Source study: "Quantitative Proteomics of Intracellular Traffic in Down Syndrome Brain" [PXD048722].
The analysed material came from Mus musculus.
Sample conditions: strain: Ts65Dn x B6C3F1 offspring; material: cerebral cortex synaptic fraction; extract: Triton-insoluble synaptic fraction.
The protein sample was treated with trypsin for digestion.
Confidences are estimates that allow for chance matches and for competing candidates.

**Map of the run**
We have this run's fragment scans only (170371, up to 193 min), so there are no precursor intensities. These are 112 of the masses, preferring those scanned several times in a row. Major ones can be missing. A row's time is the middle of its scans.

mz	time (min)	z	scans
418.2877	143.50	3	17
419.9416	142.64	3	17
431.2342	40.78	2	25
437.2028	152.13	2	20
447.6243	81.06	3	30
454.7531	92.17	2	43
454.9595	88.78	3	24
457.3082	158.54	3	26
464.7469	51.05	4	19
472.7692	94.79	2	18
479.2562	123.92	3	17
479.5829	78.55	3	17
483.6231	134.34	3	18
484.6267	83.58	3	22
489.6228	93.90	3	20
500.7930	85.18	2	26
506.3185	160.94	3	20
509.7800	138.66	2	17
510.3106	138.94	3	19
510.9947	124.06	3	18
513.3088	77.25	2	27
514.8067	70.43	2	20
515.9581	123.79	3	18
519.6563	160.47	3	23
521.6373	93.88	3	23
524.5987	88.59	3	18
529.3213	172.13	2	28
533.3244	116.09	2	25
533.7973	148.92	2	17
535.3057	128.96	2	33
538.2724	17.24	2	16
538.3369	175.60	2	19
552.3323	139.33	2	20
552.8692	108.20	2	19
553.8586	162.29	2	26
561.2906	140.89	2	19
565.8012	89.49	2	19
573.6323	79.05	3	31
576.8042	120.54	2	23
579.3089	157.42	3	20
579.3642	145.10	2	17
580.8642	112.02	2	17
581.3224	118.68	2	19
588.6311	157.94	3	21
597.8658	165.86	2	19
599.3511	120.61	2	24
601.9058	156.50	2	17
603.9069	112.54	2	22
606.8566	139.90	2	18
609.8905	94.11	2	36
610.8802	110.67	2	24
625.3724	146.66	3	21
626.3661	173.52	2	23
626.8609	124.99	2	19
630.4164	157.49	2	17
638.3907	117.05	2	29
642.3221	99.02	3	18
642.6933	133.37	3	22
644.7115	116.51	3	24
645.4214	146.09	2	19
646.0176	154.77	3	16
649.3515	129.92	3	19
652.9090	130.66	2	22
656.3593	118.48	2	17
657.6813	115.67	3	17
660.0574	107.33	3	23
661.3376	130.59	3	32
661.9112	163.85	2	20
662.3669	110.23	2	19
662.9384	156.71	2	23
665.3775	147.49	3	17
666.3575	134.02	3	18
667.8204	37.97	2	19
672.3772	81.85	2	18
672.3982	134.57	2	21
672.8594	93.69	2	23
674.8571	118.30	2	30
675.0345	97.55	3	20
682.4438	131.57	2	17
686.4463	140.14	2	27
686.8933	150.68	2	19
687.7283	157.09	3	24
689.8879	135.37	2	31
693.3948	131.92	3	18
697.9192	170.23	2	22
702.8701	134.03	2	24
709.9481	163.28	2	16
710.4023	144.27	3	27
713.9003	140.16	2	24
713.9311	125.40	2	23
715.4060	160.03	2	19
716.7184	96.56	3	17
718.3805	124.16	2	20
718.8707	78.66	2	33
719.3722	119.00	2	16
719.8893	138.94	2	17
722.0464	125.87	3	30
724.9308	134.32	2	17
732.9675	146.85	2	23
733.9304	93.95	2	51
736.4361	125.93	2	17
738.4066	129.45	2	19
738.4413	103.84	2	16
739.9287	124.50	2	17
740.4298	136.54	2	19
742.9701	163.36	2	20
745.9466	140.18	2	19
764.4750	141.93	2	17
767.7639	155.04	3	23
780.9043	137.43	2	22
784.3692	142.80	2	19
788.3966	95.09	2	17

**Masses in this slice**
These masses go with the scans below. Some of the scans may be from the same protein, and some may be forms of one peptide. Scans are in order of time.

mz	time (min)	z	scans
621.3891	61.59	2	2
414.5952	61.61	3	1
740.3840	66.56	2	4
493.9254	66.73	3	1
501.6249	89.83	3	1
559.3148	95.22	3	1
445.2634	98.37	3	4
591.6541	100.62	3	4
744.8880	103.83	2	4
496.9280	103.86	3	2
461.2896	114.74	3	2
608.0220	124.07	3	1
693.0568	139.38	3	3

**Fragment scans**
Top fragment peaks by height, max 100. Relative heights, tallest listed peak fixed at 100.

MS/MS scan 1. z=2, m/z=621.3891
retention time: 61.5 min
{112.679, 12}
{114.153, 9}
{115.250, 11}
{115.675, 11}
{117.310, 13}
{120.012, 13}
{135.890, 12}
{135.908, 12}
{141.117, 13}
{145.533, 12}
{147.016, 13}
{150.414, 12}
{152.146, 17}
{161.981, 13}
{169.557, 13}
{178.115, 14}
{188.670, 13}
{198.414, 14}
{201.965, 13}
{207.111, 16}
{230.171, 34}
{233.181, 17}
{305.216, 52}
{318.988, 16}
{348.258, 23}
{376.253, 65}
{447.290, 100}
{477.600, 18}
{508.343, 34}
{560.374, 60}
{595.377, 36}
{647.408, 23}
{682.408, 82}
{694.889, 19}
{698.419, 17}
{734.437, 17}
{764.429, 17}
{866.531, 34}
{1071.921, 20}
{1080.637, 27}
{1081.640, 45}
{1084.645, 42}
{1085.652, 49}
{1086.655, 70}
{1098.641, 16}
Fragment matches: 508.34 [y2 +GK[+304.2071]]; 595.38 [y3 +S]; 682.41 [y4 +S]; 866.53 [y6 +AI]; 376.25 [b1 +[+304.2071]-A]; 447.29 [b2 +A]; 560.37 [b3 +I]; 647.41 [b4 +S]; 734.44 [b5 +S]; 348.26 [a1]; 305.22 [intact tag]
Putative peptide: [+304.2071]-AAISSGK[+304.2071]
Confidence in the match: very likely, 90%
Could also be: none found

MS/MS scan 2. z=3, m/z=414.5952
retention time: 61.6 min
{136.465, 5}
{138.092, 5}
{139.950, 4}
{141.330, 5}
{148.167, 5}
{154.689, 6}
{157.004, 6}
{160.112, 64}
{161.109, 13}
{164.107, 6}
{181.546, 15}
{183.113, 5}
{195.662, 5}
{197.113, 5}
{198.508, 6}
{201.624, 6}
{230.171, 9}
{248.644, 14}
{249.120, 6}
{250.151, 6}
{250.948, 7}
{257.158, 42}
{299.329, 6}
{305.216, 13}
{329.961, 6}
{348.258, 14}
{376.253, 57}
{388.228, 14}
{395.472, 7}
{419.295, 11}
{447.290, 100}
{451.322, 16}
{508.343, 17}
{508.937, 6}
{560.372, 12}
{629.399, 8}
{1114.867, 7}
Same neutral mass as scan 1, at another charge and at about the same time. Shared peaks include scan 1's b1, b2, b3 and y2.
Fragment matches: 451.32 [y1 +K[+304.2071]]; 508.34 [y2 +G]; 376.25 [b1 +[+304.2071]-A]; 447.29 [b2 +A]; 560.37 [b3 +I]; 629.40 [b4-H2O]; 348.26 [a1]; 419.30 [a2]; 305.22 [intact tag]
Putative peptide: [+304.2071]-AAISSGK[+304.2071]
Confidence in the match: very likely, 95%
Could also be: none found

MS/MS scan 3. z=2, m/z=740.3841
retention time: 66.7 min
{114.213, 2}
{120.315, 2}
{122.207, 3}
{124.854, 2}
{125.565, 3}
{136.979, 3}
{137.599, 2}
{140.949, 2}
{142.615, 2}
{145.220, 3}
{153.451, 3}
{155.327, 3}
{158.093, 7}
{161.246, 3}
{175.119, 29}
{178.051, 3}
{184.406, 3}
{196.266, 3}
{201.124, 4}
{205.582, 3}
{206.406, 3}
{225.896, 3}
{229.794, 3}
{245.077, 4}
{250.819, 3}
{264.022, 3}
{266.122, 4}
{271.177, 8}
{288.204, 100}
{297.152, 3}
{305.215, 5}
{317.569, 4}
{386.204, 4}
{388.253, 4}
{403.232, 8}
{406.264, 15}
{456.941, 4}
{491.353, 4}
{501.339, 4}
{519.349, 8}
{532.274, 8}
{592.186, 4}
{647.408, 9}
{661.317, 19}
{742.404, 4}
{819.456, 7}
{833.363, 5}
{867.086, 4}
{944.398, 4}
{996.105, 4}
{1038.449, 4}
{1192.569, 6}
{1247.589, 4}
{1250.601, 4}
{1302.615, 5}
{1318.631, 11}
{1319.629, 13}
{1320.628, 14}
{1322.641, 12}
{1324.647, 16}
Fragment matches: 175.12 [y1 +R]; 288.20 [y2 +L]; 403.23 [y3 +D]; 532.27 [y4 +E]; 661.32 [y5 +E]; 833.36 [y7 +GD]; 406.26 [b1 +[+304.2071]-T]; 519.35 [b2 +I]; 647.41 [b3 +Q]; 819.46 [b5 +GD]; 1192.57 [b8 +EED]; 158.09 [y1-NH3]; 271.18 [y2-NH3]; 386.20 [y3-NH3]; 944.40 [y8-NH3]; 501.34 [b2-H2O]; 491.35 [a2]; 245.08 [internal DE]; 305.22 [intact tag]
Putative peptide: [+304.2071]-TIQGDEEDLR
Confidence in the match: near certain, 99%
Could also be: none found

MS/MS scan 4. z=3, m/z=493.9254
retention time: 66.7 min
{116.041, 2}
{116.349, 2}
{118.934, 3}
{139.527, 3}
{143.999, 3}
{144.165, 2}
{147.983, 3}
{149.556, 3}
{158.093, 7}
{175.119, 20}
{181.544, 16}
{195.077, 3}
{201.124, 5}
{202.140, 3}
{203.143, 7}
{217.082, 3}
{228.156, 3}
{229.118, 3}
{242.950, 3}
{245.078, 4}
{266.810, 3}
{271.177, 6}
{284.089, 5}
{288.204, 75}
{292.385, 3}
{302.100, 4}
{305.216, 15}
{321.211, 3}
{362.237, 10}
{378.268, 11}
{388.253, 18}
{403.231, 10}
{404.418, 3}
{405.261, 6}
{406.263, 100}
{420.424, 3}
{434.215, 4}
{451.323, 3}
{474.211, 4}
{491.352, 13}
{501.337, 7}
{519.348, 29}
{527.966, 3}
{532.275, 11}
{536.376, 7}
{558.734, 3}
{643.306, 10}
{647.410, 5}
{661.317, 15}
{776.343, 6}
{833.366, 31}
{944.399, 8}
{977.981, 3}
Same neutral mass as scan 3, at another charge and at about the same time. The peaks in common include that scan's b2, b3, y1, y2, y3, y4, y5 and y7.
Fragment matches: 175.12 [y1 +R]; 288.20 [y2 +L]; 403.23 [y3 +D]; 532.28 [y4 +E]; 661.32 [y5 +E]; 776.34 [y6 +D]; 833.37 [y7 +G]; 406.26 [b1 +[+304.2071]-T]; 519.35 [b2 +I]; 647.41 [b3 +Q]; 158.09 [y1-NH3]; 271.18 [y2-NH3]; 643.31 [y5-H2O]; 944.40 [y8-NH3]; 501.34 [b2-H2O]; 378.27 [a1]; 491.35 [a2]; 201.12 [internal DL-CO]; 217.08 [internal DE-CO]; 229.12 [internal DL]; 245.08 [internal DE]; 284.09 [internal GDE-H2O]; 302.10 [internal GDE]; 305.22 [intact tag]
Putative peptide: [+304.2071]-TIQGDEEDLR
Confidence in the match: near certain, 99%
Could also be: none found

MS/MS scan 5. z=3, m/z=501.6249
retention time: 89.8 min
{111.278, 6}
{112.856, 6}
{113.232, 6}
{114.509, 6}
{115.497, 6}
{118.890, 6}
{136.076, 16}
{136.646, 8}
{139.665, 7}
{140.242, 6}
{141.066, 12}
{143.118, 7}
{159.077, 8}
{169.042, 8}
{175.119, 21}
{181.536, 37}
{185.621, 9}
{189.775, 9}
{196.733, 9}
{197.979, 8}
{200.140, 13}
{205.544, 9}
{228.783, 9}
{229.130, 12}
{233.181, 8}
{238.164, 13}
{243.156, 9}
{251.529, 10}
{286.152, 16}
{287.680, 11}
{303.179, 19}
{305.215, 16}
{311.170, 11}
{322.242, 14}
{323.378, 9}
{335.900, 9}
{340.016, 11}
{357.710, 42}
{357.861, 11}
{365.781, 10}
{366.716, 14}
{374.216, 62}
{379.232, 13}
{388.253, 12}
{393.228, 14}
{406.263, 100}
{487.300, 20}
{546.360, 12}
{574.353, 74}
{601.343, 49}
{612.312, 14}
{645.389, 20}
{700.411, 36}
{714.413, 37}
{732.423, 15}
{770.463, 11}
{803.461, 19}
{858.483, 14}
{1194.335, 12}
Fragment matches: 175.12 [y1 +R]; 303.18 [y3 +GA]; 374.22 [y4 +A]; 487.30 [y5 +L]; 601.34 [y6 +N]; 700.41 [y7 +V]; 858.48 [y9 +SA]; 406.26 [b1 +[+304.2071]-T]; 574.35 [b3 +PA]; 645.39 [b4 +A]; 732.42 [b5 +S]; 803.46 [b6 +A]; 229.13 [y2-NH3]; 286.15 [y3-NH3]; 714.41 [b5-H2O]; 546.36 [a3]; 141.07 [internal AS-H2O]; 159.08 [internal AS]; 305.22 [intact tag]
Putative peptide: [+304.2071]-TPAASAVNLAGAR
Confidence in the match: near certain, 99%
Could also be: none found

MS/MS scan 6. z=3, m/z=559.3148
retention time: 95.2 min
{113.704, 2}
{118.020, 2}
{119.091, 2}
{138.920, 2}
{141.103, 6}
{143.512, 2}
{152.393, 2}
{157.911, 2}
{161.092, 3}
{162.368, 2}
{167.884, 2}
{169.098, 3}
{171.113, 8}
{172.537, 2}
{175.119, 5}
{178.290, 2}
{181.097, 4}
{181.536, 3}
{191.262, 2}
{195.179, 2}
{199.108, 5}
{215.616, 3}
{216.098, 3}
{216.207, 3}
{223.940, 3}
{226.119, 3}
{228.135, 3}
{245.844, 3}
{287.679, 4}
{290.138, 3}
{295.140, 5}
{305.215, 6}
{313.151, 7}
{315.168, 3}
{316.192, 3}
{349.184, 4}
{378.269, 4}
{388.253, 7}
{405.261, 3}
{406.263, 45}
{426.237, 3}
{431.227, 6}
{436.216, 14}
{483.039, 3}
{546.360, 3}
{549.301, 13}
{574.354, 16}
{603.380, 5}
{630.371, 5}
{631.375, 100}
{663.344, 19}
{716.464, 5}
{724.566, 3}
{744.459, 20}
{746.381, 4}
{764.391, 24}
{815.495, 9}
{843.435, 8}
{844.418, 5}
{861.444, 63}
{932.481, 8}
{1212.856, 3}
Fragment matches: 175.12 [y1 +R]; 349.18 [y3 +SS]; 436.22 [y4 +S]; 549.30 [y5 +L]; 663.34 [y6 +N]; 764.39 [y7 +T]; 861.44 [y8 +P]; 431.23 [y8²⁺]; 932.48 [y9 +A]; 406.26 [b1 +[+304.2071]-T]; 574.35 [b3 +PA]; 631.38 [b4 +G]; 744.46 [b5 +L]; 815.50 [b6 +A]; 746.38 [y7-H2O]; 843.44 [y8-H2O]; 844.42 [y8-NH3]; 378.27 [a1]; 546.36 [a3]; 603.38 [a4]; 716.46 [a5]; 141.10 [internal PA-CO]; 169.10 [internal PA]; 171.11 [internal GL]; 181.10 [internal PT-H2O]; 199.11 [internal PT]; 216.10 [internal TN]; 226.12 [internal PAG]; 228.14 [internal NL]; 295.14 [internal PTN-H2O]; 313.15 [internal PTN]; 315.17 [internal NLS]; 426.24 [internal PTNL]; 305.22 [intact tag]
Putative peptide: [+304.2071]-TPAGLAPTNLSSSR
Confidence in the match: near certain, 99%
Could also be: none found

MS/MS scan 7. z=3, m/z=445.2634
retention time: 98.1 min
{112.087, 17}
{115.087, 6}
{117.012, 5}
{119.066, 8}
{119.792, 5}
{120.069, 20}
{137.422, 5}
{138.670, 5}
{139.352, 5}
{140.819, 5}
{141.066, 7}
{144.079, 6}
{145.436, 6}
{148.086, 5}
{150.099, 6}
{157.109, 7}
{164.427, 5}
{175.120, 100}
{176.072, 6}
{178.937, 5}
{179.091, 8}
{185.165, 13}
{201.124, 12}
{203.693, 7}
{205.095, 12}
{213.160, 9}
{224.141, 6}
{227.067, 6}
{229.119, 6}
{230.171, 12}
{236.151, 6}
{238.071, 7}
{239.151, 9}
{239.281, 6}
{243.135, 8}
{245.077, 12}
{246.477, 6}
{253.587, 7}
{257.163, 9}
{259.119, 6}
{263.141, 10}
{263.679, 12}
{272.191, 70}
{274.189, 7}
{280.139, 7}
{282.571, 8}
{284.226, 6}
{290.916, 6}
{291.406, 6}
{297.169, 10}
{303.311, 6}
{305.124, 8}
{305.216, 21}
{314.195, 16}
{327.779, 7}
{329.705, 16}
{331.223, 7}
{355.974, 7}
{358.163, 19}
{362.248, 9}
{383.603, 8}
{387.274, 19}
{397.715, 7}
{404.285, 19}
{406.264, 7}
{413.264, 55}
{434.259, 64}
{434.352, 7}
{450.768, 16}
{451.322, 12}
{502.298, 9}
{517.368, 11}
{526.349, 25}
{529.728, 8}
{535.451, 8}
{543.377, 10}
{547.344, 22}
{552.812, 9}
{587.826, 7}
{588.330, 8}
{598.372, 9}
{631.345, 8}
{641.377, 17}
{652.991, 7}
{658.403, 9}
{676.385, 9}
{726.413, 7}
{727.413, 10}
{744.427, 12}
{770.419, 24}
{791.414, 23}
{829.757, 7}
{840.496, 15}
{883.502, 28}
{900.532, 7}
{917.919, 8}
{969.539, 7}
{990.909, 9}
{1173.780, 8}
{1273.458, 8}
Fragment matches: 175.12 [y1 +R]; 331.22 [y2 +R]; 543.38 [y4 +LV]; 272.19 [y4²⁺]; 658.40 [y5 +D]; 329.71 [y5²⁺]; 900.53 [y7 +LE]; 450.77 [y7²⁺]; 434.26 [b1 +[+304.2071]-E]; 547.34 [b2 +L]; 676.39 [b3 +E]; 791.41 [b4 +D]; 157.11 [y1-H2O]; 314.20 [y2-NH3]; 413.26 [y3-NH3]; 526.35 [y4-NH3]; 263.68 [y4-NH3²⁺]; 641.38 [y5-NH3]; 770.42 [y6-NH3]; 883.50 [y7-NH3]; 406.26 [a1]; 185.17 [internal LV-CO]; 201.12 [internal DL-CO]; 213.16 [internal LV]; 227.07 [internal ED-H2O]; 229.12 [internal DL]; 243.14 [internal LE]; 245.08 [internal ED]; 358.16 [internal LED]; 112.09 [immonium R-NH3]; 305.22 [intact tag]
Putative peptide: [+304.2071]-ELEDLVRR
Confidence in the match: near certain, 99%
Could also be: none found

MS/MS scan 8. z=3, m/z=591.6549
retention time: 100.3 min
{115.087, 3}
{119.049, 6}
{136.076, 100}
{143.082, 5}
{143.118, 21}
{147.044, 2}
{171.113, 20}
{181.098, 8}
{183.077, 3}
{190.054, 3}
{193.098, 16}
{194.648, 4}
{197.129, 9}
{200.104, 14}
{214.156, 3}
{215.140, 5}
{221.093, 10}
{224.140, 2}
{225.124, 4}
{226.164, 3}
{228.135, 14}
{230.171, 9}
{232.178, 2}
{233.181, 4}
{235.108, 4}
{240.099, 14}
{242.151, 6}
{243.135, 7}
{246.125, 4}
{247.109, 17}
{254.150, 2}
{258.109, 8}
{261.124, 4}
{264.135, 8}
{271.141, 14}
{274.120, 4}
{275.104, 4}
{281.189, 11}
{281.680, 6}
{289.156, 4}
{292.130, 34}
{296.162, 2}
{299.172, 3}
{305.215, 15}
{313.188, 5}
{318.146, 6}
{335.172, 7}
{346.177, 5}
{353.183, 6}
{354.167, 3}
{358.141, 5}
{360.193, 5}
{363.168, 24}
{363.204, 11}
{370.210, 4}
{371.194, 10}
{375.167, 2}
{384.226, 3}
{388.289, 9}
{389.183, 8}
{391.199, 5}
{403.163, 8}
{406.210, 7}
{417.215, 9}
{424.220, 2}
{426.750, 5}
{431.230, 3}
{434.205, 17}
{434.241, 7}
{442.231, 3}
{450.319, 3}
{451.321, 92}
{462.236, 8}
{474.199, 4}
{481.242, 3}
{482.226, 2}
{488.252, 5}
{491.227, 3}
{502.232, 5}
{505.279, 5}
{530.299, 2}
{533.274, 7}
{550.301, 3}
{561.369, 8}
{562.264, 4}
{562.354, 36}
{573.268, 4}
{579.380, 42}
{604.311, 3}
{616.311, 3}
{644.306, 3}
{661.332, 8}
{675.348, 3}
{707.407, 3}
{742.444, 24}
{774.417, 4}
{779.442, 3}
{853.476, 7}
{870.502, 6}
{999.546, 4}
Fragment matches: 451.32 [y1 +K[+304.2071]]; 226.16 [y1²⁺]; 579.38 [y2 +Q]; 742.44 [y3 +Y]; 870.50 [y4 +Q]; 999.55 [y5 +E]; 171.11 [b2 +VA]; 228.14 [b3 +G]; 391.20 [b4 +Y]; 462.24 [b5 +A]; 533.27 [b6 +A]; 661.33 [b7 +Q]; 774.42 [b8 +L]; 561.37 [y2-H2O]; 562.35 [y2-NH3]; 281.68 [y2-NH3²⁺]; 853.48 [y4-NH3]; 644.31 [b7-NH3]; 143.12 [a2]; 363.20 [a4]; 434.24 [a5]; 505.28 [a6]; 115.09 [internal AA-CO]; 143.08 [internal AA]; 193.10 [internal GY-CO]; 200.10 [internal AQ]; 214.16 [internal QL-CO]; 215.14 [internal LE-CO]; 221.09 [internal GY]; 225.12 [internal LE-H2O]; 235.11 [internal YA]; 240.10 [internal EQ-H2O]; 242.15 [internal QL]; 243.14 [internal LE]; 258.11 [internal EQ]; 264.14 [internal QY-CO]; 271.14 [internal AAQ]; 292.13 [internal QY]; 313.19 [internal AQL]; 353.18 [internal QLE-H2O]; 363.17 [internal AGYA]; 371.19 [internal QLE]; 384.23 [internal AAQL]; 434.21 [internal YAAQ]; 442.23 [internal AQLE]; 136.08 [immonium Y]; 305.22 [intact tag]
Putative peptide: VAGYAAQLEQYQK[+304.2071]
Confidence in the match: near certain, 99%
Could also be: none found

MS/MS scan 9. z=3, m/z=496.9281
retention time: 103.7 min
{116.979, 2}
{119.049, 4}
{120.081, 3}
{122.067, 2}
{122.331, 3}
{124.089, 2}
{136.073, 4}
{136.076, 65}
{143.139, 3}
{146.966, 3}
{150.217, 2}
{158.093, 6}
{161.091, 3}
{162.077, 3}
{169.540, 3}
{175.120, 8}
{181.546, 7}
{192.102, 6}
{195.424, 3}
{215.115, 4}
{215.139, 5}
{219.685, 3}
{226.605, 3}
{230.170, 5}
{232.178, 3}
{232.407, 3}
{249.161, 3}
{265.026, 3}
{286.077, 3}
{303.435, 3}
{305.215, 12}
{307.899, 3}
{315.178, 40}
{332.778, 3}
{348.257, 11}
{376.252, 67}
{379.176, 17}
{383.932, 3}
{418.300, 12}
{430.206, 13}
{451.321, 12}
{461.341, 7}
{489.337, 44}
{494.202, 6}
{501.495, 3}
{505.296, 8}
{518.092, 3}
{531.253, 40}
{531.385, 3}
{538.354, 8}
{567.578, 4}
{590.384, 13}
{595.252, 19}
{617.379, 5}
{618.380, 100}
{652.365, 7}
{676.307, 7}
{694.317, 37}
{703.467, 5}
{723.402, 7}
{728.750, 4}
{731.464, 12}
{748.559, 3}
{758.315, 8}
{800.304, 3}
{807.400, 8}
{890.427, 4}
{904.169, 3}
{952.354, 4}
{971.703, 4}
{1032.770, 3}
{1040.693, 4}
Fragment matches: 175.12 [y1 +R]; 379.18 [y3 +M[+15.9949]G]; 494.20 [y4 +D]; 595.25 [y5 +T]; 758.32 [y6 +Y]; 376.25 [b1 +[+304.2071]-A]; 489.34 [b2 +I]; 618.38 [b3 +E]; 731.46 [b4 +I]; 158.09 [y1-NH3]; 215.12 [y2-NH3]; 315.18 [y3-CH4SO]; 430.21 [y4-CH4SO]; 531.25 [y5-CH4SO]; 694.32 [y6-CH4SO]; 807.40 [y7-CH4SO]; 348.26 [a1]; 461.34 [a2]; 590.38 [a3]; 703.47 [a4]; 136.08 [immonium Y]; 305.22 [intact tag]
Putative peptide: [+304.2071]-AIEIYTDM[+15.9949]GR
Confidence in the match: near certain, 99%
Could also be: none found

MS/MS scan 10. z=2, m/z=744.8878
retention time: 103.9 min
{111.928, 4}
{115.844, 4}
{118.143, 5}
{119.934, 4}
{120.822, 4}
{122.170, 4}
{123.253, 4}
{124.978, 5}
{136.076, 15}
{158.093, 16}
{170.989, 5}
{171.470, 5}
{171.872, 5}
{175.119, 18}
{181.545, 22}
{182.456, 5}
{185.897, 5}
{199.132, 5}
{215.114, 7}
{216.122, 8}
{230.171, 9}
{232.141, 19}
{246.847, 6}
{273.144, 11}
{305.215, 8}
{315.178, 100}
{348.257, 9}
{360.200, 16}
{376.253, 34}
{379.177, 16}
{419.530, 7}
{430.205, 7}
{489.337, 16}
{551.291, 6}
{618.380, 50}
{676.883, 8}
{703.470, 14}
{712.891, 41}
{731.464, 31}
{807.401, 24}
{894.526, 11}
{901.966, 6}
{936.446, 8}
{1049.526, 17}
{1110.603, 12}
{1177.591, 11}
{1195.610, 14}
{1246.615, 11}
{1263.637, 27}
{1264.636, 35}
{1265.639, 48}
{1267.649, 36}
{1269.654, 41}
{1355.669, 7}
Same neutral mass as scan 9, in a different charge state and at about the same time. Recurring here: that scan's b1, b2, b3, b4, y1 and y3.
Fragment matches: 175.12 [y1 +R]; 232.14 [y2 +G]; 379.18 [y3 +M[+15.9949]]; 376.25 [b1 +[+304.2071]-A]; 489.34 [b2 +I]; 618.38 [b3 +E]; 731.46 [b4 +I]; 894.53 [b5 +Y]; 1110.60 [b7 +TD]; 158.09 [y1-NH3]; 215.11 [y2-NH3]; 315.18 [y3-CH4SO]; 430.21 [y4-CH4SO]; 807.40 [y7-CH4SO]; 936.45 [y8-CH4SO]; 1049.53 [y9-CH4SO]; 348.26 [a1]; 703.47 [a4]; 712.89 [p-CH4SO²⁺]; 136.08 [immonium Y]; 305.22 [intact tag]
Putative peptide: [+304.2071]-AIEIYTDM[+15.9949]GR
Confidence in the match: near certain, 99%
Could also be: none found

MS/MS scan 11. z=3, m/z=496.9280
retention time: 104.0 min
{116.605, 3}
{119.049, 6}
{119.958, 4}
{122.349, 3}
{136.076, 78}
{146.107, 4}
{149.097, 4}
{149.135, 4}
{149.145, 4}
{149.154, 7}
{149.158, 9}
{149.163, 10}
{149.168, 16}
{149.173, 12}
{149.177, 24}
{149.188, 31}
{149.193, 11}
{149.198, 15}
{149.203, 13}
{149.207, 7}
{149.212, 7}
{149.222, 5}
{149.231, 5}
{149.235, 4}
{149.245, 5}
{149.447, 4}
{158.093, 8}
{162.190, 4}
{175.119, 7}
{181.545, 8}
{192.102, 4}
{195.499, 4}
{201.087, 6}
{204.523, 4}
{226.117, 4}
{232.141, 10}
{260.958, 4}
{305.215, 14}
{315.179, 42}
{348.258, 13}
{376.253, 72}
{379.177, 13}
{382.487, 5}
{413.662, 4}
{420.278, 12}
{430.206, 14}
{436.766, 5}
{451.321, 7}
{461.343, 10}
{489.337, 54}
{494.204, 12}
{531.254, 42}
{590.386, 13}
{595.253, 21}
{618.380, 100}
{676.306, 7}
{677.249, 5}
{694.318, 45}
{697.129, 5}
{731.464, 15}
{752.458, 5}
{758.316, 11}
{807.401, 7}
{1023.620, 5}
Same precursor as scan 9 and at about the same time. The peaks in common include scan 9's b2, b3, b4, y1, y3, y4, y5 and y6.
Fragment matches: 175.12 [y1 +R]; 232.14 [y2 +G]; 379.18 [y3 +M[+15.9949]]; 494.20 [y4 +D]; 595.25 [y5 +T]; 758.32 [y6 +Y]; 376.25 [b1 +[+304.2071]-A]; 489.34 [b2 +I]; 618.38 [b3 +E]; 731.46 [b4 +I]; 158.09 [y1-NH3]; 315.18 [y3-CH4SO]; 430.21 [y4-CH4SO]; 531.25 [y5-CH4SO]; 694.32 [y6-CH4SO]; 807.40 [y7-CH4SO]; 348.26 [a1]; 461.34 [a2]; 590.39 [a3]; 136.08 [immonium Y]; 305.22 [intact tag]
Putative peptide: [+304.2071]-AIEIYTDM[+15.9949]GR
Confidence in the match: near certain, 99%
Could also be: none found

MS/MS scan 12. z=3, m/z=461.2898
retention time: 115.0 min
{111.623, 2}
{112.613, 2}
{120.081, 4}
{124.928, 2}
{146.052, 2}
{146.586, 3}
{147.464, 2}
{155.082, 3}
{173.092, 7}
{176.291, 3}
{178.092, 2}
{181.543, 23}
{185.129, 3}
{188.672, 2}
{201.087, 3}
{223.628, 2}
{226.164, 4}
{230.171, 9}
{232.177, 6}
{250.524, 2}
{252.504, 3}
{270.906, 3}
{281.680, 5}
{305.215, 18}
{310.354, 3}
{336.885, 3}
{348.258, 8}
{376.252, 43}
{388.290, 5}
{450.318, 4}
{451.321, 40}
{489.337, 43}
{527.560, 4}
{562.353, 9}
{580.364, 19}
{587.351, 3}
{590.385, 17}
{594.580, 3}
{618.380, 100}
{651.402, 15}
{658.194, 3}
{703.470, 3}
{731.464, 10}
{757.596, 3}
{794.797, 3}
Fragment matches: 451.32 [y1 +K[+304.2071]]; 226.16 [y1²⁺]; 580.36 [y2 +E]; 651.40 [y3 +A]; 376.25 [b1 +[+304.2071]-A]; 489.34 [b2 +L]; 618.38 [b3 +E]; 731.46 [b4 +I]; 562.35 [y2-H2O]; 281.68 [y2-H2O²⁺]; 348.26 [a1]; 590.39 [a3]; 703.47 [a4]; 173.09 [internal AE-CO]; 185.13 [internal IA]; 201.09 [internal AE]; 305.22 [intact tag]
Putative peptide: [+304.2071]-ALEIAEK[+304.2071]
Confidence in the match: very likely, 95%
Could also be: none found

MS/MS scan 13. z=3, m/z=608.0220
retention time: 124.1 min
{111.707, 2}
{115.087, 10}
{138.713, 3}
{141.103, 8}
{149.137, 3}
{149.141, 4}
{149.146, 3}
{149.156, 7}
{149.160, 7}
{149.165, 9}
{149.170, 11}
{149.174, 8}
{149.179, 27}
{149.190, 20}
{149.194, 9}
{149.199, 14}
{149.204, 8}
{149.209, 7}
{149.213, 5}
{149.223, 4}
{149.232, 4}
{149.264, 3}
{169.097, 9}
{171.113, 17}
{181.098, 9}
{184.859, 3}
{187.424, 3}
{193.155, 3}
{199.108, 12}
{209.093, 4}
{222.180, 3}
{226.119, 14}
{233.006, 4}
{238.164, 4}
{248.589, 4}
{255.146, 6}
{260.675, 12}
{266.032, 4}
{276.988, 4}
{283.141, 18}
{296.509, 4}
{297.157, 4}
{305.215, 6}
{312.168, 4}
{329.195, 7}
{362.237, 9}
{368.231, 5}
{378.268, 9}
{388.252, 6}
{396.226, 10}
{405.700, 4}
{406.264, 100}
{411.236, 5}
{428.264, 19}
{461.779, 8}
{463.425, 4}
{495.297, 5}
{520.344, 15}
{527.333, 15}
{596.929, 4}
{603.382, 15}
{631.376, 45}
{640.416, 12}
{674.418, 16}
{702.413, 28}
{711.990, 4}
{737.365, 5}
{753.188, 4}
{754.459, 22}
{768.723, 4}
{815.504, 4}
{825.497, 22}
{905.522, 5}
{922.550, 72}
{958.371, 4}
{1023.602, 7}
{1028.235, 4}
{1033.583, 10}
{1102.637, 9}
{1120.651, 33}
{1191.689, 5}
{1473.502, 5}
Fragment matches: 329.20 [y3 +GPR]; 428.26 [y4 +V]; 527.33 [y5 +V]; 640.42 [y6 +L]; 754.46 [y7 +N]; 825.50 [y8 +A]; 922.55 [y9 +P]; 461.78 [y9²⁺]; 1023.60 [y10 +T]; 1120.65 [y11 +P]; 1191.69 [y12 +A]; 406.26 [b1 +[+304.2071]-T]; 631.38 [b3 +PQ]; 702.41 [b4 +A]; 255.15 [y2-NH3]; 312.17 [y3-NH3]; 411.24 [y4-NH3]; 905.52 [y9-NH3]; 1102.64 [y11-H2O]; 378.27 [a1]; 603.38 [a3]; 674.42 [a4]; 141.10 [internal AP-CO]; 169.10 [internal AP]; 171.11 [internal PT-CO]; 181.10 [internal PT-H2O]; 199.11 [internal PT]; 226.12 [internal PQ]; 283.14 [internal PAN]; 297.16 [internal PQA]; 396.23 [internal PANL]; 495.30 [internal PANLV]; 305.22 [intact tag]
Putative peptide: [+304.2071]-TPQAPTPANLVVGPR
Confidence in the match: near certain, 99%
Could also be: none found

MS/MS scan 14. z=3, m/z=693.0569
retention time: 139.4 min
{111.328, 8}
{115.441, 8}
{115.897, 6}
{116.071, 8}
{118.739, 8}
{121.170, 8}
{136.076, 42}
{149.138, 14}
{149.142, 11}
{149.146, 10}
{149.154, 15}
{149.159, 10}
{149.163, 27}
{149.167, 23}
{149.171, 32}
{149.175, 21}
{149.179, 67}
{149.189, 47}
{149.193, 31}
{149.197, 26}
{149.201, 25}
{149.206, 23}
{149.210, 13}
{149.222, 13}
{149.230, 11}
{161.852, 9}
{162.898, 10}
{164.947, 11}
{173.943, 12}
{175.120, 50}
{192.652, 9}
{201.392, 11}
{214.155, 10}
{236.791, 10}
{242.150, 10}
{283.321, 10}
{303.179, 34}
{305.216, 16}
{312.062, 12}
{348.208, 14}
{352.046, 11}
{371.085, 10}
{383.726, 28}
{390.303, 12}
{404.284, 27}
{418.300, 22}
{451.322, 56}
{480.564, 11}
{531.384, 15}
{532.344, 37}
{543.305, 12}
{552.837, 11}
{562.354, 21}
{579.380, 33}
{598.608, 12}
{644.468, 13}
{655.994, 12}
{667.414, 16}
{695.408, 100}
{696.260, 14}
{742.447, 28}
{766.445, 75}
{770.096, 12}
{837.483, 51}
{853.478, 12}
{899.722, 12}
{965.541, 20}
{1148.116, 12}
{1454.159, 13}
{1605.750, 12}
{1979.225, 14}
Against scan 8, this peptide measures about 304.21 Da heavier. Shared peaks include scan 8's y1, y2 and y3. Moved by the same mass: scan 8's b3 to 532.34, b4 to 695.41, b5 to 766.45, b6 to 837.48, b7 to 965.54.
Fragment matches: 451.32 [y1 +K[+304.2071]]; 579.38 [y2 +Q]; 742.45 [y3 +Y]; 404.28 [b1 +[+304.2071]-V]; 532.34 [b3 +AG]; 695.41 [b4 +Y]; 766.45 [b5 +A]; 837.48 [b6 +A]; 965.54 [b7 +Q]; 562.35 [y2-NH3]; 853.48 [y4-NH3]; 667.41 [a4]; 136.08 [immonium Y]; 305.22 [intact tag]
Putative peptide: [+304.2071]-VAGYAAQLEQYQK[+304.2071]
Confidence in the match: near certain, 99%
Could also be: none found

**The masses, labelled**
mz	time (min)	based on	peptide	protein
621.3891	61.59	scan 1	[+304.2071]-AAISSGK[+304.2071]	Chd3
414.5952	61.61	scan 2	[+304.2071]-AAISSGK[+304.2071]	Chd3
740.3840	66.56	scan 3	[+304.2071]-TIQGDEEDLR	Napa
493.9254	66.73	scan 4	[+304.2071]-TIQGDEEDLR	Napa
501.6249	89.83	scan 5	[+304.2071]-TPAASAVNLAGAR	Srrm2
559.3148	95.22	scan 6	[+304.2071]-TPAGLAPTNLSSSR	Srrm2
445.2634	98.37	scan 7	[+304.2071]-ELEDLVRR	Sirt2
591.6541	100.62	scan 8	VAGYAAQLEQYQK[+304.2071]	Napa
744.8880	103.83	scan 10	[+304.2071]-AIEIYTDM[+15.9949]GR	Napa
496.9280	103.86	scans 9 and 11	[+304.2071]-AIEIYTDM[+15.9949]GR	Napa
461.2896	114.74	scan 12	[+304.2071]-ALEIAEK[+304.2071]	Agl
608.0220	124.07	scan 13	[+304.2071]-TPQAPTPANLVVGPR	Srrm2
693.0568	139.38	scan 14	[+304.2071]-VAGYAAQLEQYQK[+304.2071]	Napa

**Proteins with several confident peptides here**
- Scans 3, 4, 8, 9, 10, 11 and 14: 3 peptides of Alpha-soluble NSF attachment protein (Napa, Q9DB05). These scans cover residues 107-116, 168-180 and 286-295 of its 295 residues.
- Scans 5, 6 and 13: 3 peptides of Serine/arginine repetitive matrix protein 2 (Srrm2, Q8BTI8). These scans cover residues 2241-2253, 2281-2295 and 2310-2323 of its 2703 residues.